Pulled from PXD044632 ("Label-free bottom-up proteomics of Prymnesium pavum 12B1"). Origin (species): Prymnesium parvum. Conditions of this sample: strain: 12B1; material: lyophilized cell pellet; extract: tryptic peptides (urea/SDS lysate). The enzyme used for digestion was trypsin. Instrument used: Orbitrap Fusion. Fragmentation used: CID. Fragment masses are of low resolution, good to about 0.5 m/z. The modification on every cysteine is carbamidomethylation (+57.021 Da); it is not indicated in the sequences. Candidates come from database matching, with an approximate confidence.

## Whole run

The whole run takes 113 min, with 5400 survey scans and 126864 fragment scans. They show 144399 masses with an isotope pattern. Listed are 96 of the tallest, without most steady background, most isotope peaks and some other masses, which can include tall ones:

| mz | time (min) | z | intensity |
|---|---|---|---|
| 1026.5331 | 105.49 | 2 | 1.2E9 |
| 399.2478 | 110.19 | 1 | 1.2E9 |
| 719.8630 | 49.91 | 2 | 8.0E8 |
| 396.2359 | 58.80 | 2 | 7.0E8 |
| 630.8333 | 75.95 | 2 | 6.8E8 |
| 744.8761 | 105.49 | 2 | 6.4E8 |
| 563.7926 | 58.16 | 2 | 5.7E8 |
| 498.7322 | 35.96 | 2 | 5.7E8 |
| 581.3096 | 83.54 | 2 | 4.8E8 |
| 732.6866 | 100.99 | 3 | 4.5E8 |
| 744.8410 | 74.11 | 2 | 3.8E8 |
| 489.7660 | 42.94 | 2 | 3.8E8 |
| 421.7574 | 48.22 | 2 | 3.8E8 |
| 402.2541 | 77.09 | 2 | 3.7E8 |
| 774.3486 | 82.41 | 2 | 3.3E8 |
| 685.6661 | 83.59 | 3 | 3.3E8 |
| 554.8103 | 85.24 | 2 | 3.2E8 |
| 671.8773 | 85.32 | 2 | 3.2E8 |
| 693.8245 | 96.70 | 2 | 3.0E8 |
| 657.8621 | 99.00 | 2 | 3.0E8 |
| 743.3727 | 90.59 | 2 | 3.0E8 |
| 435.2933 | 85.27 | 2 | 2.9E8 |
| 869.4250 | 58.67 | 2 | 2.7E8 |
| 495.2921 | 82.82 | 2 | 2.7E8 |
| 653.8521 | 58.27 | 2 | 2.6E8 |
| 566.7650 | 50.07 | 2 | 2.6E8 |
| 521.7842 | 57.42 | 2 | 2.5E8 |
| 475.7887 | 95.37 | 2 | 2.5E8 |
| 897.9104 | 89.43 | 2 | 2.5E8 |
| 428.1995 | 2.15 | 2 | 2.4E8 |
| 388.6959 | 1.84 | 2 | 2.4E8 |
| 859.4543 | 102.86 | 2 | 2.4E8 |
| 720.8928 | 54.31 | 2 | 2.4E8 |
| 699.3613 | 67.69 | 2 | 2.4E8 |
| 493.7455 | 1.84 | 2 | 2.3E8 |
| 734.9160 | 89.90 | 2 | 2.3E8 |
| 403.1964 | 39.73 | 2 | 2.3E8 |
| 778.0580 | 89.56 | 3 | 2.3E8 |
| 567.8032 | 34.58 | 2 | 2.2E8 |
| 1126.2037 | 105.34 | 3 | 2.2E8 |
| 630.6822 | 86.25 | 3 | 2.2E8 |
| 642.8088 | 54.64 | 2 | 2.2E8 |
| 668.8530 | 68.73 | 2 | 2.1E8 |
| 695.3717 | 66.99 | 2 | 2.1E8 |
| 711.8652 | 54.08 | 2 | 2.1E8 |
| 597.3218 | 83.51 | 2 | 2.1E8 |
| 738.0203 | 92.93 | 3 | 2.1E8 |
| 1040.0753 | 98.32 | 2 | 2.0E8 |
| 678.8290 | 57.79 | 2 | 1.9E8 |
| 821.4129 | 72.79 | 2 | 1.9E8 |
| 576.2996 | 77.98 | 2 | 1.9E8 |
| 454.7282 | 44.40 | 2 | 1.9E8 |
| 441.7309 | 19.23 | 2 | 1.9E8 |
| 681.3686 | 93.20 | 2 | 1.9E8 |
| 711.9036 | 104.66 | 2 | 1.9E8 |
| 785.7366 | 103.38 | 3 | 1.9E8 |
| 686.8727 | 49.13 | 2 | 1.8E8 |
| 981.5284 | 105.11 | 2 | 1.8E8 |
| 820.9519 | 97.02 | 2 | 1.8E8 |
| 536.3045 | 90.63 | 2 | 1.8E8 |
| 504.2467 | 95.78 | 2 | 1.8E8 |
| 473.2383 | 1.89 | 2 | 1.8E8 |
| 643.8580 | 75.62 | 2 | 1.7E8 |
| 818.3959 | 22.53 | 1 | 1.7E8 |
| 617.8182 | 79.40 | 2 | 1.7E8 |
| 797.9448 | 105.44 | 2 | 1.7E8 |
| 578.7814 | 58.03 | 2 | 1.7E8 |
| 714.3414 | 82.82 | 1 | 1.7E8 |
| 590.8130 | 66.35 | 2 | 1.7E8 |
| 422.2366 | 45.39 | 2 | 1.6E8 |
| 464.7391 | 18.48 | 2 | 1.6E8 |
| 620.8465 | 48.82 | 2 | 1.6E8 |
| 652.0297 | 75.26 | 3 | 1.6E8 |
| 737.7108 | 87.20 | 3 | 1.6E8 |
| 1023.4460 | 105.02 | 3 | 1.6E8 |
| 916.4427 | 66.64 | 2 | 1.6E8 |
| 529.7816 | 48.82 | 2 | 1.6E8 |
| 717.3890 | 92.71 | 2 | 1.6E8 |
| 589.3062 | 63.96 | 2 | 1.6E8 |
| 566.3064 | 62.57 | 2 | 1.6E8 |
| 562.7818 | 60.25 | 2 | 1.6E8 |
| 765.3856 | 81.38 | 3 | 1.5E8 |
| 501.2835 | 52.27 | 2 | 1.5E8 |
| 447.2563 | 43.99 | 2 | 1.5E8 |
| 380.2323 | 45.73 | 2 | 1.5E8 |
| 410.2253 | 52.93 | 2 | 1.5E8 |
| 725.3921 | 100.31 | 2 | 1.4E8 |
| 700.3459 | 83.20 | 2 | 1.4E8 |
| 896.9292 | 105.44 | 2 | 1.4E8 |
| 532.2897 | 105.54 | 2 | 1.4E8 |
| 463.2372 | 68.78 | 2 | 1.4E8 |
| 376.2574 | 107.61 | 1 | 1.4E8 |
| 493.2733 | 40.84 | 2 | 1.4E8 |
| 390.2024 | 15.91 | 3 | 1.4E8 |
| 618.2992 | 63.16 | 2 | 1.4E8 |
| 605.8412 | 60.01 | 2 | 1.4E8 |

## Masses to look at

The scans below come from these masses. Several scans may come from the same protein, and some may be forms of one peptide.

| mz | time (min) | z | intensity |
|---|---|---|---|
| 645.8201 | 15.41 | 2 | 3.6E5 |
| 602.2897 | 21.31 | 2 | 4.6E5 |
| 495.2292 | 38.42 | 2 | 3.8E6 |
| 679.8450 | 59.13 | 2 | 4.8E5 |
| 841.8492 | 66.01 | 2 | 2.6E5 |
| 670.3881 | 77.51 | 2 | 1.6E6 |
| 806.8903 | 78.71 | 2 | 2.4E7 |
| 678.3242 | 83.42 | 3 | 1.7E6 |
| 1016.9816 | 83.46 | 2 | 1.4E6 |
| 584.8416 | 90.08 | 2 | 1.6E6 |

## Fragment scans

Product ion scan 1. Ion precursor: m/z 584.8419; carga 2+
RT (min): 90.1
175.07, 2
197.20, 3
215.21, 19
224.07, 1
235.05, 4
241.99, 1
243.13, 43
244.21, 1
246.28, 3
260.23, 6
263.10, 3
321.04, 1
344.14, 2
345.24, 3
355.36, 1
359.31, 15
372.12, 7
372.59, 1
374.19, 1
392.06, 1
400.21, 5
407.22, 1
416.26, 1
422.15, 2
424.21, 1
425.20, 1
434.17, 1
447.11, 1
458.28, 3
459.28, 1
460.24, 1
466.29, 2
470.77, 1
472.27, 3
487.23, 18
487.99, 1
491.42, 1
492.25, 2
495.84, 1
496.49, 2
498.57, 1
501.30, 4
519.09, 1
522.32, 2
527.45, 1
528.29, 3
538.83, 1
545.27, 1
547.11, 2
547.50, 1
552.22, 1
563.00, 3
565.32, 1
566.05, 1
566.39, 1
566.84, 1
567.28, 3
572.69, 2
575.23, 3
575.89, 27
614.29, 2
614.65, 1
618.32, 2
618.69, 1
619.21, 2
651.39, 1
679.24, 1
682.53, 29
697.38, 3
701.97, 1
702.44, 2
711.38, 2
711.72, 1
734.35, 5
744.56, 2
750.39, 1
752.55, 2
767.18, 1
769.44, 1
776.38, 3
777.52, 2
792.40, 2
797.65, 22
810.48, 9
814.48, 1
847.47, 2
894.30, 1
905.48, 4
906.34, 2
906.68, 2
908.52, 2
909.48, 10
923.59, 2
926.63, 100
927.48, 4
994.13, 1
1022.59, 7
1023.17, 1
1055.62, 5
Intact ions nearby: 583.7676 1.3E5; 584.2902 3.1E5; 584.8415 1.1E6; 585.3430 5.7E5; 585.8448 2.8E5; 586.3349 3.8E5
Matched peaks:
- 215.21: a2
- 243.13: b2
- 260.23: y2
- 359.31: y3
- 372.12: b3
- 472.27: y4
- 487.23: b4
- 528.29: y9^2
- 575.89: precursor-18^2
- 682.53: y6
- 697.38: b6
- 797.65: y7
- 810.48: b7
- 909.48: b8
- 926.63: y8
- 927.48: y8 isotope
- 1022.59: b9
- 1055.62: y9
Best hit: LEEDPLIVLK - 0.99

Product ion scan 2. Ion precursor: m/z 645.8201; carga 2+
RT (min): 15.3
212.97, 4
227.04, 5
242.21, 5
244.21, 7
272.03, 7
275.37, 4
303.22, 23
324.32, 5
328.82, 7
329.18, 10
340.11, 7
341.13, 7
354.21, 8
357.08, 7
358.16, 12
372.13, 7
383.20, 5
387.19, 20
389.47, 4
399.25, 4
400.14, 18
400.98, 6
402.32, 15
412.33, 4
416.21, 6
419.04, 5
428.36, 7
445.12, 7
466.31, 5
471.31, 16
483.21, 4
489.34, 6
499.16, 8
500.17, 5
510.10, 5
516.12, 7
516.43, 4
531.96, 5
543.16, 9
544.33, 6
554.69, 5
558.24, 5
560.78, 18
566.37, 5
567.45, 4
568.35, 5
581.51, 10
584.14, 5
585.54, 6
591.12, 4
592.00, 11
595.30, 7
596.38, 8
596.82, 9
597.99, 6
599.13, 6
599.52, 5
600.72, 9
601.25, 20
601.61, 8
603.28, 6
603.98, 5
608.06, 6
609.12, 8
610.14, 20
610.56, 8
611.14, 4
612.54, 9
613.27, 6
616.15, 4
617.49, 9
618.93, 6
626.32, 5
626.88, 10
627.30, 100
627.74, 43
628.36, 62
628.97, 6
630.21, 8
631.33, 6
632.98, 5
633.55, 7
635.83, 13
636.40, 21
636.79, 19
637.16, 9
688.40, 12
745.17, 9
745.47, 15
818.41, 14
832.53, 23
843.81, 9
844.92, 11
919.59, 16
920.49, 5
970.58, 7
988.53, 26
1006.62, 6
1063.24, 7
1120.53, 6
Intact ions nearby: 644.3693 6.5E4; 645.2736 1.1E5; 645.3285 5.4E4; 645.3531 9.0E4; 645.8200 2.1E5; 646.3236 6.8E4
Matched peaks:
- 303.22: y3
- 354.21: b5-18
- 402.32: y4
- 544.33: y6
- 560.78: y14^2
- 596.38: y15^2
- 603.28: b8
- 636.79: precursor-18^2
- 688.40: y8
- 745.47: y9
- 818.41: b11
- 832.53: y10
- 919.59: y11
- 920.49: y11 isotope
- 970.58: b13-18
- 988.53: b13
- 1006.62: y12
- 1120.53: y14
Best hit: VAGGSSSGSGAAVGAR - 0.99

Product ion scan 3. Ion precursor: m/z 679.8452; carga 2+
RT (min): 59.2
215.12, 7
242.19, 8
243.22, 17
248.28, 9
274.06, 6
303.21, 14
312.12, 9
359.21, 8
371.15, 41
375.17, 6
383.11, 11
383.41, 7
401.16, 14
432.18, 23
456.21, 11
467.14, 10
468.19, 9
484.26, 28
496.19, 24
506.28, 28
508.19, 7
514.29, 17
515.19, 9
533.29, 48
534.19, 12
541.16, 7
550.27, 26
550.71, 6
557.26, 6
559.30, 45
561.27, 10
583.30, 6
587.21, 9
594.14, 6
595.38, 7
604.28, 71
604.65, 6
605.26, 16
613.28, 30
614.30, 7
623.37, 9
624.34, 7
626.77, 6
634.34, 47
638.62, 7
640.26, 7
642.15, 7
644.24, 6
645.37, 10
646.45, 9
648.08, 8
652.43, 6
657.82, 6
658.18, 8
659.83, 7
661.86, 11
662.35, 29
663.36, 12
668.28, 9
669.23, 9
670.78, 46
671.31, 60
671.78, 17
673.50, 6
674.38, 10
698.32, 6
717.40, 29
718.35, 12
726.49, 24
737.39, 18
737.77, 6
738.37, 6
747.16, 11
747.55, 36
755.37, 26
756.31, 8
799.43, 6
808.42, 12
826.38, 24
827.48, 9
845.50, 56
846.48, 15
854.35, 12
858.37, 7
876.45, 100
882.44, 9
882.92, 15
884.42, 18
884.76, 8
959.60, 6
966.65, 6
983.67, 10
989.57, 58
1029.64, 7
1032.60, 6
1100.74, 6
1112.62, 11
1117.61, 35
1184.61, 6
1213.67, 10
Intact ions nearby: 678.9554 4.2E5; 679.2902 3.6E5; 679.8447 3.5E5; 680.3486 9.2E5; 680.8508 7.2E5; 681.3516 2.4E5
Matched peaks:
- 303.21: y2
- 312.12: b3-18
- 359.21: y6^2
- 383.11: b4-18
- 401.16: b4
- 432.18: y3
- 496.19: b5-18
- 514.29: b5
- 533.29: y4
- 534.19: y4 isotope
- 604.28: y5
- 642.15: b6
- 671.31: precursor-18^2
- 717.40: y6
- 718.35: y6 isotope
- 737.39: b7-18
- 755.37: b7
- 756.31: b7 isotope
- 808.42: b8-18
- 826.38: b8
- 827.48: b8 isotope
- 845.50: y7
- 846.48: y7 isotope
- 1029.64: y9
- 1184.61: b11
Best hit: EEAAIQIATEQR - 0.99

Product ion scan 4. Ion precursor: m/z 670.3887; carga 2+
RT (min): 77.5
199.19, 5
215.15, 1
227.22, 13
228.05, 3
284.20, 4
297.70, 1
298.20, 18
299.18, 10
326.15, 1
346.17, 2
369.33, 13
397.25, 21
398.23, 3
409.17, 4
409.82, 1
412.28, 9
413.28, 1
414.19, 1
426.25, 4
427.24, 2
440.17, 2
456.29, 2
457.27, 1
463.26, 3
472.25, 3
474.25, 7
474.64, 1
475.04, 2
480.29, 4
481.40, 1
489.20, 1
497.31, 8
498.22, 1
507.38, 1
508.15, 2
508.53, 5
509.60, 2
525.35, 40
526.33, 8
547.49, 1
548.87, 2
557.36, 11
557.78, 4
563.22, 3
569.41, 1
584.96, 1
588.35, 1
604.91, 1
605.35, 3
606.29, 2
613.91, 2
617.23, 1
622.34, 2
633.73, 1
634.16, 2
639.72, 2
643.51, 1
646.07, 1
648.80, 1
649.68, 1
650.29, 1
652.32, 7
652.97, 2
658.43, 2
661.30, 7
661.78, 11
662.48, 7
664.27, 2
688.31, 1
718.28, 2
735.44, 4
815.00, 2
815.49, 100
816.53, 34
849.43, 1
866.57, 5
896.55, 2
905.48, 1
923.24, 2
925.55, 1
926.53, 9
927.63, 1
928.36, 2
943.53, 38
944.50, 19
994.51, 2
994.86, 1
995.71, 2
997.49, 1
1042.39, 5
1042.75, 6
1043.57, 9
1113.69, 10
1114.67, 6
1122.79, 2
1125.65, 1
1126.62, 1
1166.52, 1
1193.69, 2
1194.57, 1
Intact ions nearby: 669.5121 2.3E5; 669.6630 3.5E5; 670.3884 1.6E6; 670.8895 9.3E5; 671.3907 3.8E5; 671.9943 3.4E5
Matched peaks:
- 199.19: a2
- 227.22: b2
- 298.20: b3
- 369.33: a4
- 397.25: b4
- 398.23: b4 isotope
- 456.29: y4-18
- 472.25: y8^2
- 474.25: y4
- 497.31: a5
- 525.35: b5
- 526.33: b5 isotope
- 557.36: y10^2
- 613.91: y11^2
- 622.34: b6
- 735.44: b7
- 815.49: y7
- 816.53: y7 isotope
- 866.57: b8
- 926.53: y8-17
- 927.63: y8-17 isotope
- 943.53: y8
- 944.50: y8 isotope
- 994.51: b9
- 1113.69: y10
- 1114.67: y10 isotope
Best hit: ILAVQPLMQQAK - 0.99

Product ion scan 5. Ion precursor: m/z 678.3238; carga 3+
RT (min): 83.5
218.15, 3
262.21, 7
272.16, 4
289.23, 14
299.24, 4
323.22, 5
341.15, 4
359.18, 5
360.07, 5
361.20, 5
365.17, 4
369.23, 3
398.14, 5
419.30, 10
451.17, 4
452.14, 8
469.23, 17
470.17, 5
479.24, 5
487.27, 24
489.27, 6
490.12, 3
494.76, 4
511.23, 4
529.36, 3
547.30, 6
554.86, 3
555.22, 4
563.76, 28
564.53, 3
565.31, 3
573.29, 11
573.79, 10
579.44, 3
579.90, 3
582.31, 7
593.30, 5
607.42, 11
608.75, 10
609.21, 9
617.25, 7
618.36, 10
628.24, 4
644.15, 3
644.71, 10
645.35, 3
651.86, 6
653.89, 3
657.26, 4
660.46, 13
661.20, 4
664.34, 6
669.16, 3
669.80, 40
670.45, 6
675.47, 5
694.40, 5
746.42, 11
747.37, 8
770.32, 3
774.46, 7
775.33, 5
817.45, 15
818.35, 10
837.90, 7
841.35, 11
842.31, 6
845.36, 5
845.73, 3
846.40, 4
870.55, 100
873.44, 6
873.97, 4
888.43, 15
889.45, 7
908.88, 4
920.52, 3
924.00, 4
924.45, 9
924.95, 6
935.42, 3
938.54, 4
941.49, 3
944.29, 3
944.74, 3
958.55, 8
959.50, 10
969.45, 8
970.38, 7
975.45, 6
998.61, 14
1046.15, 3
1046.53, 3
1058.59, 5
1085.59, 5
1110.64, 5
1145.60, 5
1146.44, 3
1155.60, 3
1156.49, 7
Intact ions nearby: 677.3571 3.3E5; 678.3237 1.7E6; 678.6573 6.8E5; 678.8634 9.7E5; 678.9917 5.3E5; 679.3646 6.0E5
Matched peaks:
- 218.15: y2
- 289.23: y3
- 489.27: y5
- 573.29: b11^2
- 608.75: b12^2
- 644.71: b13^2
- 746.42: y7
- 817.45: y8
- 818.35: y8 isotope
- 870.55: y9-18
- 888.43: y9
- 889.45: y9 isotope
- 958.55: b9-17
- 975.45: b9
- 1046.53: b10
- 1058.59: y11
- 1145.60: b11
- 1146.44: b11 isotope
Best hit: SVSDEEQTVAVAAEQEAAAK - 0.99

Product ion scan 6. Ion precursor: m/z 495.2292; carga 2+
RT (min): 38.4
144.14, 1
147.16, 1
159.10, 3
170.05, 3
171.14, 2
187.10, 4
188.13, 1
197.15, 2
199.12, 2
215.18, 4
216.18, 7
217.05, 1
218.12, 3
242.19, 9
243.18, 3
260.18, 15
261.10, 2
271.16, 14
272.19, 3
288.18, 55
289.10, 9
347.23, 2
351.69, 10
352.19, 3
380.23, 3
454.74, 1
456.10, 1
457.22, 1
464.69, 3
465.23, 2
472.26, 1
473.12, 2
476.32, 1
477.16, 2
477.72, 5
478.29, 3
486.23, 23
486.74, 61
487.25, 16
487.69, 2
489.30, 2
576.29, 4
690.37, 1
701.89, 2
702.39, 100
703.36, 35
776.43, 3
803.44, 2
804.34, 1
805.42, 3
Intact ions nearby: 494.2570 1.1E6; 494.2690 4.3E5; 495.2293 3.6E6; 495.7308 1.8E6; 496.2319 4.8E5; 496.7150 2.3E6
Matched peaks:
- 218.12: y2
- 260.18: a2
- 271.16: b2-17
- 288.18: b2
- 351.69: y6^2
- 486.23: precursor-18^2
- 702.39: y6
- 703.36: y6 isotope
Best hit: WTPEEEAK - 0.99

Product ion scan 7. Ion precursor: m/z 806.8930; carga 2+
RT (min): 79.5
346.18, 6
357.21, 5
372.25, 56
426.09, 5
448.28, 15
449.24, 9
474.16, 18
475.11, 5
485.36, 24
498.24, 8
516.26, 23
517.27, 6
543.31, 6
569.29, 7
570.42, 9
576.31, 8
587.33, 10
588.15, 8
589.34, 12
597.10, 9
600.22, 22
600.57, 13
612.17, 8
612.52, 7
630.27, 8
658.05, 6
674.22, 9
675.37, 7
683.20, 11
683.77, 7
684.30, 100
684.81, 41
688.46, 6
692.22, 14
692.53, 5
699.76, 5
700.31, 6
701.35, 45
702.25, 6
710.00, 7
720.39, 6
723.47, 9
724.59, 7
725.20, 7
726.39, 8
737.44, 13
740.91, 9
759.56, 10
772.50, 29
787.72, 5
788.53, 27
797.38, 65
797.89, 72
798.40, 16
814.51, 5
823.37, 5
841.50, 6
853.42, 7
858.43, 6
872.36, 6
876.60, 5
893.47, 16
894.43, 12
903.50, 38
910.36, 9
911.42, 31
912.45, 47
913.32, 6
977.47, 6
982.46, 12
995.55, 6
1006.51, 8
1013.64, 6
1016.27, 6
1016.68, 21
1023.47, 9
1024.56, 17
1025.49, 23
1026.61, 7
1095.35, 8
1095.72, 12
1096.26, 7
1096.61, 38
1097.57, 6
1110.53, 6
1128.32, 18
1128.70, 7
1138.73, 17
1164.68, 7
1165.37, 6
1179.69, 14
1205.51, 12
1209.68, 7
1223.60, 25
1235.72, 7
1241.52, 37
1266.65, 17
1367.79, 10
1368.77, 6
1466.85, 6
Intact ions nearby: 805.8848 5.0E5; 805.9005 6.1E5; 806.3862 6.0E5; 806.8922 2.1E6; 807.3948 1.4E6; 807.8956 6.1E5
Matched peaks:
- 372.25: y3
- 485.36: y4
- 569.29: a6
- 597.10: b6
- 600.22: y5
- 692.22: b7-18
- 701.35: y6
- 702.25: y6 isotope
- 772.50: y7
- 797.89: precursor-18^2
- 823.37: b8-18
- 841.50: b8
- 903.50: y8
- 912.45: b9
- 913.32: b9 isotope
- 995.55: b10-18
- 1013.64: b10
- 1016.68: y9
- 1110.53: b11-18
- 1128.32: b11
- 1179.69: y10
- 1223.60: b12-18
- 1241.52: b12
- 1266.65: y11
- 1466.85: b14
Best hit: TSASSYLMATDLPQK - 0.99

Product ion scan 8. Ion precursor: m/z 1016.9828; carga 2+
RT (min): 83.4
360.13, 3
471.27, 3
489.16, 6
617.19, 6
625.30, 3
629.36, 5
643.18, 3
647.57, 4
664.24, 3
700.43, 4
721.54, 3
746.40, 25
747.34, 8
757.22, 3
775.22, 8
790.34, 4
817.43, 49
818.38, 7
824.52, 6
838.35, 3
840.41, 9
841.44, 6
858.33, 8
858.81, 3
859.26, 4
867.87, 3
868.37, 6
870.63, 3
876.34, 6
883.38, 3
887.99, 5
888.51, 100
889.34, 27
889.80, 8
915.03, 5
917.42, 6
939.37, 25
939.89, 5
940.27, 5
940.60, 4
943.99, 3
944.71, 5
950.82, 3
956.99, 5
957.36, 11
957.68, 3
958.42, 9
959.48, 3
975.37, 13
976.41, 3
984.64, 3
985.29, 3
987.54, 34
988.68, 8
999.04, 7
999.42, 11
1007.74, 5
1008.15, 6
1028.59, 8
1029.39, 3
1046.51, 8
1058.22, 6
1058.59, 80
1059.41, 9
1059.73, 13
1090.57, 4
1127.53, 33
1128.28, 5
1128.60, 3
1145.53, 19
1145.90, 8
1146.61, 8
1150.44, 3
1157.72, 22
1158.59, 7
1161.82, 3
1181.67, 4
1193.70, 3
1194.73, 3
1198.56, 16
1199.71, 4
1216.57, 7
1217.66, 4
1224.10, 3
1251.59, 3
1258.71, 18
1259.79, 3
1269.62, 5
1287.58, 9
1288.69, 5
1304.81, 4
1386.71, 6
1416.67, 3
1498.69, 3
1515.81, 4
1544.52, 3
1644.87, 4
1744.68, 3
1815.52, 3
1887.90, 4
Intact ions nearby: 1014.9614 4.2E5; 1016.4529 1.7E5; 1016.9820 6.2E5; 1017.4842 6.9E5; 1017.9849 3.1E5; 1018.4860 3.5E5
The same neutral mass as scan 5, at another charge and at about the same time. The peaks in common include that scan's b9, b10, b11, y5, y7, y8, y9 and y11.
Matched peaks:
- 360.13: y4
- 471.27: y5-18
- 489.16: y5
- 629.36: b6-18
- 746.40: y7
- 817.43: y8
- 818.38: y8 isotope
- 858.33: b8-18
- 876.34: b8
- 888.51: y9
- 889.34: y9 isotope
- 957.36: b9-18
- 975.37: b9
- 976.41: b9 isotope
- 987.54: y10
- 988.68: y10 isotope
- 1008.15: precursor-18^2
- 1028.59: b10-18
- 1046.51: b10
- 1058.59: y11
- 1059.41: y11 isotope
- 1127.53: b11-18
- 1145.53: b11
- 1157.72: y12
- 1158.59: y12 isotope
- 1198.56: b12-18
- 1216.57: b12
- 1217.66: b12 isotope
- 1258.71: y13
- 1259.79: y13 isotope
- 1269.62: b13-18
- 1287.58: b13
- 1288.69: b13 isotope
- 1386.71: y14
- 1416.67: b14
- 1498.69: y15-17
- 1515.81: y15
- 1644.87: y16
Best hit: SVSDEEQTVAVAAEQEAAAK - 0.99

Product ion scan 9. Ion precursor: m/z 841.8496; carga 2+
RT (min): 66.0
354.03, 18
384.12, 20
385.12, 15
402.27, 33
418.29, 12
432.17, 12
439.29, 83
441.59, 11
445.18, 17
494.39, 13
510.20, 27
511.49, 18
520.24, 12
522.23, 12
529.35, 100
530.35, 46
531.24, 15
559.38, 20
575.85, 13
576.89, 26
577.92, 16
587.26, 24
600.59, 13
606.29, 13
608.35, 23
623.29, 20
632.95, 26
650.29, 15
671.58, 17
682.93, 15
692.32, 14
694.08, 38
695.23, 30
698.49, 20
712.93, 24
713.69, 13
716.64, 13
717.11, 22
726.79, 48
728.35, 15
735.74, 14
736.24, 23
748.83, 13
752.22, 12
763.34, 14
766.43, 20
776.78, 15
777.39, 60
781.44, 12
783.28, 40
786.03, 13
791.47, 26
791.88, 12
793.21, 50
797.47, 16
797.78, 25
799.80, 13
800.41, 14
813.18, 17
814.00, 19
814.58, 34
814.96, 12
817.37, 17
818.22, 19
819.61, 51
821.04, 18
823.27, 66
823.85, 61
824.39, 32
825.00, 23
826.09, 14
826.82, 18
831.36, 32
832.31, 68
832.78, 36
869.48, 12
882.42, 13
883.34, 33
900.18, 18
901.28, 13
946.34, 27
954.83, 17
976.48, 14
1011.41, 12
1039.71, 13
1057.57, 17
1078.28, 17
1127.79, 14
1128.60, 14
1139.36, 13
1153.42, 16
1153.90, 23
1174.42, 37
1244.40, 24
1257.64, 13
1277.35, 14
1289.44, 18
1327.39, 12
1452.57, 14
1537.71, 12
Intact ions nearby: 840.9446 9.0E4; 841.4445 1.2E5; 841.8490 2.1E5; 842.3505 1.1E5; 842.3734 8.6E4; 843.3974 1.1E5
Matched peaks:
- 439.29: y3
- 510.20: y4
- 623.29: y5
- 726.79: y11^2
- 783.28: y6
- 791.47: y12^2
- 832.78: precursor-18^2
- 900.18: b7
- 901.28: b7 isotope
- 946.34: y7
- 1174.42: y9
- 1244.40: b10
- 1289.44: y10
- 1452.57: y11
Best hit: TEYDNNYCLAYEK - 0.99

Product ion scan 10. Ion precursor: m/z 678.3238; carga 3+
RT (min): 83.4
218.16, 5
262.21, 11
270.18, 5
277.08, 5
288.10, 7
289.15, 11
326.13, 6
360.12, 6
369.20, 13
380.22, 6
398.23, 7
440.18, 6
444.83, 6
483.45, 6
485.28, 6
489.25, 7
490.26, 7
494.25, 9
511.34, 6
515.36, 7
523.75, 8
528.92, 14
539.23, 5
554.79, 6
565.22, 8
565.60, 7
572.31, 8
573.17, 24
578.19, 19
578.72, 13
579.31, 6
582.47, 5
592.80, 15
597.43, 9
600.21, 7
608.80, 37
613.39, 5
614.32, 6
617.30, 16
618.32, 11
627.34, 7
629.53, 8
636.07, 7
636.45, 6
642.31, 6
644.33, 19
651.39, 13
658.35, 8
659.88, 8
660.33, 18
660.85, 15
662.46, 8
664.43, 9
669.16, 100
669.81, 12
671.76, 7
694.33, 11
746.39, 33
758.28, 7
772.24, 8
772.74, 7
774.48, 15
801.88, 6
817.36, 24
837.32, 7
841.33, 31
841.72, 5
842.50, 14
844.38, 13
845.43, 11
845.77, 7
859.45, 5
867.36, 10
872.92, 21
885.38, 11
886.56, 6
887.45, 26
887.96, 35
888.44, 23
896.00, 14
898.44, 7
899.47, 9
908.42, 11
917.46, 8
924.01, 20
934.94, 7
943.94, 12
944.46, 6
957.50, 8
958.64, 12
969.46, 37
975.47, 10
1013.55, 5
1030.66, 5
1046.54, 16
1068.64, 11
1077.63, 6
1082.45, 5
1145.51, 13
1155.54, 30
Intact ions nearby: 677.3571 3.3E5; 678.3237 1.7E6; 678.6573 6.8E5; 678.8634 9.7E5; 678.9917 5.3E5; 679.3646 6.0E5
Same precursor as scan 5 and at about the same time. The peaks in common include scan 5's b12^2, b13^2, y2, y3, y5, y7, y8 and y9.
Matched peaks:
- 218.16: y2
- 289.15: y3
- 360.12: y4
- 489.25: y5
- 494.25: y10^2
- 523.75: b10^2
- 573.17: b11^2
- 608.80: b12^2
- 617.30: y6
- 644.33: b13^2
- 694.33: y14^2
- 746.39: y7
- 817.36: y8
- 837.32: b16^2
- 872.92: b17^2
- 888.44: y9
- 899.47: b18-18^2
- 908.42: b18^2
- 924.01: y18^2
- 943.94: b19^2
- 957.50: b9-18
- 975.47: b9
- 1046.54: b10
- 1145.51: b11
Best hit: SVSDEEQTVAVAAEQEAAAK - 0.99

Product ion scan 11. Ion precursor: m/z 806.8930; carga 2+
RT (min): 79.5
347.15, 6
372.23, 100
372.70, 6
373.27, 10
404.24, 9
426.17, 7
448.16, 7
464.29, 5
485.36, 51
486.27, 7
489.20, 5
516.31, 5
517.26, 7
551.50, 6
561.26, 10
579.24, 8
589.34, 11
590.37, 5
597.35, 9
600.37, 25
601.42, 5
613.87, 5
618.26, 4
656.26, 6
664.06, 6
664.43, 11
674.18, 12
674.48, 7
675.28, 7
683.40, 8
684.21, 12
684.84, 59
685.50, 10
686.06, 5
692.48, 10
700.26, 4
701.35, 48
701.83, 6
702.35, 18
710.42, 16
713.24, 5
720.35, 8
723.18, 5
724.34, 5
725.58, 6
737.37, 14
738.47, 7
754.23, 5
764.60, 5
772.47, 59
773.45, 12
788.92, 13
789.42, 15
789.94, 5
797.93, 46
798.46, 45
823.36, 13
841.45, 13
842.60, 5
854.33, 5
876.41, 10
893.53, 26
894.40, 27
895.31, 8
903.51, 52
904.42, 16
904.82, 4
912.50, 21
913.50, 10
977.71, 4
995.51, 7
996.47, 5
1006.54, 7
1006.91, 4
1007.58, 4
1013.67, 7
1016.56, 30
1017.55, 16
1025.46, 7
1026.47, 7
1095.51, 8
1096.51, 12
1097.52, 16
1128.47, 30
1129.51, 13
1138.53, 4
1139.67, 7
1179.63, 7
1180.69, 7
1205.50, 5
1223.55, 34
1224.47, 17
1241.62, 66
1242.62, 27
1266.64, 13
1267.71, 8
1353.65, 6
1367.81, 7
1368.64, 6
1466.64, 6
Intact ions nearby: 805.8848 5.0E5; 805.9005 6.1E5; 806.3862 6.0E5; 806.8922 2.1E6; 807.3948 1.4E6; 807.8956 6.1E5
Same precursor as scan 7 and at about the same time. Recurring here: that scan's y4, y5, y6, y7, y8, y9, y10 and y11.
Matched peaks:
- 347.15: b4
- 372.23: y3
- 485.36: y4
- 486.27: y4 isotope
- 579.24: b6-18
- 597.35: b6
- 600.37: y5
- 601.42: y5 isotope
- 683.40: y6-18
- 701.35: y6
- 710.42: b7
- 772.47: y7
- 773.45: y7 isotope
- 797.93: precursor-18^2
- 823.36: b8-18
- 841.45: b8
- 842.60: b8 isotope
- 894.40: b9-18
- 895.31: b9-18 isotope
- 903.51: y8
- 904.42: y8 isotope
- 912.50: b9
- 913.50: b9 isotope
- 995.51: b10-18
- 996.47: b10-18 isotope
- 1016.56: y9
- 1017.55: y9 isotope
- 1128.47: b11
- 1129.51: b11 isotope
- 1179.63: y10
- 1223.55: b12-18
- 1224.47: b12-18 isotope
- 1241.62: b12
- 1242.62: b12 isotope
- 1266.64: y11
- 1267.71: y11 isotope
- 1353.65: y12
- 1466.64: b14
Best hit: TSASSYLMATDLPQK - 0.99

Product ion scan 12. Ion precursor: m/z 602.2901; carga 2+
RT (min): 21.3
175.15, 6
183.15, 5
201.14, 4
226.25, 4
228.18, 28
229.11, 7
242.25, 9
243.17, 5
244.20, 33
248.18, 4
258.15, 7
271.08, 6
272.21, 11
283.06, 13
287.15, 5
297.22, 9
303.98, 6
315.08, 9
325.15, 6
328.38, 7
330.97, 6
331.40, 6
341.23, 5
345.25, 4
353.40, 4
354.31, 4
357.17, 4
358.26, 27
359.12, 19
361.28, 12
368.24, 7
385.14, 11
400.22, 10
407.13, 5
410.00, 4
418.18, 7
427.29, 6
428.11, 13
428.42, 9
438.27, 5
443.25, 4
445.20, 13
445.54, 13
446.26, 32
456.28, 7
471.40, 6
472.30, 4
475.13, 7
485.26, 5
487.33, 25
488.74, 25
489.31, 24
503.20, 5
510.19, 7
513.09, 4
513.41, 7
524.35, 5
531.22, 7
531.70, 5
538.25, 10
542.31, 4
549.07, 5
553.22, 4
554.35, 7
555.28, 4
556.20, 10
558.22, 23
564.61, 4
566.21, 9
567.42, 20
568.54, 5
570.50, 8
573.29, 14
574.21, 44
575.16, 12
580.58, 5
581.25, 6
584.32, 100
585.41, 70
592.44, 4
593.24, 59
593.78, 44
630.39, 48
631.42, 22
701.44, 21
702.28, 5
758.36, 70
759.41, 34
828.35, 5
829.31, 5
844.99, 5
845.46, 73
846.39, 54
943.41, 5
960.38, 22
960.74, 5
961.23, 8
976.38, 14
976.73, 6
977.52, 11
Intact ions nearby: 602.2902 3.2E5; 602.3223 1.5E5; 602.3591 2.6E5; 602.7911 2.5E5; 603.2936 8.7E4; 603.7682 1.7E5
Matched peaks:
- 228.18: b3
- 244.20: y2
- 358.26: y3
- 418.18: a5
- 427.29: y4-18
- 445.20: y4
- 446.26: b5
- 485.26: b6-18
- 488.74: y10^2
- 503.20: b6
- 538.25: y11^2
- 573.29: y5
- 574.21: b7
- 575.16: b7 isotope
- 593.24: precursor-18^2
- 630.39: y6
- 701.44: y7
- 702.28: y7 isotope
- 758.36: y8
- 845.46: y9
- 943.41: b11-17
- 960.38: b11
- 976.38: y10
Best hit: AGVMSGAGQSNPK - 0.99

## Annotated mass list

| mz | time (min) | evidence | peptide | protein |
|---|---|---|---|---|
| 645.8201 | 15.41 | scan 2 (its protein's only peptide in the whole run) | VAGGSSSGSGAAVGAR | Amidase domain-containing protein (A0AB34J881) (rests on one peptide) |
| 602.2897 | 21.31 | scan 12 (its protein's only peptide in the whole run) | AGVMSGAGQSNPK | Uncharacterized protein (A0AB34JVW6) (rests on one peptide) |
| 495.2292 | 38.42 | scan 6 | WTPEEEAK | Uncharacterized protein (A0AB34K8W1) |
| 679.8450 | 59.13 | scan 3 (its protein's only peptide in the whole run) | EEAAIQIATEQR | Ubiquitin thioesterase OTU (A0AB34K704) (rests on one peptide) |
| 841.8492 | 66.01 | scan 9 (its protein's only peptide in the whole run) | TEYDNNYCLAYEK | Ionotropic glutamate receptor C-terminal domain-containing protein (A0AB34JUG7) (rests on one peptide) |
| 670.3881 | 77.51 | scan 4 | ILAVQPLMQQAK | Membrane insertase YidC/Oxa/ALB C-terminal domain-containing protein (A0AB34IDV9) |
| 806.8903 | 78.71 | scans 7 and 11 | TSASSYLMATDLPQK | Uncharacterized protein (A0AB34IZ53) |
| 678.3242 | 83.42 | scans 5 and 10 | SVSDEEQTVAVAAEQEAAAK | Uncharacterized protein (A0AB34IZ53) |
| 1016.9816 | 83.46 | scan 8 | SVSDEEQTVAVAAEQEAAAK | Uncharacterized protein (A0AB34IZ53) |
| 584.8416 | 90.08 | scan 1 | LEEDPLIVLK | Uncharacterized protein (A0AB34IZ53) |

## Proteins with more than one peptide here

- Scans 1, 5, 7, 8, 10 and 11: 3 peptides of Uncharacterized protein (AB1Y20_004799, A0AB34IZ53). These scans cover residues 40-59, 118-132 and 354-363 of its 550 residues.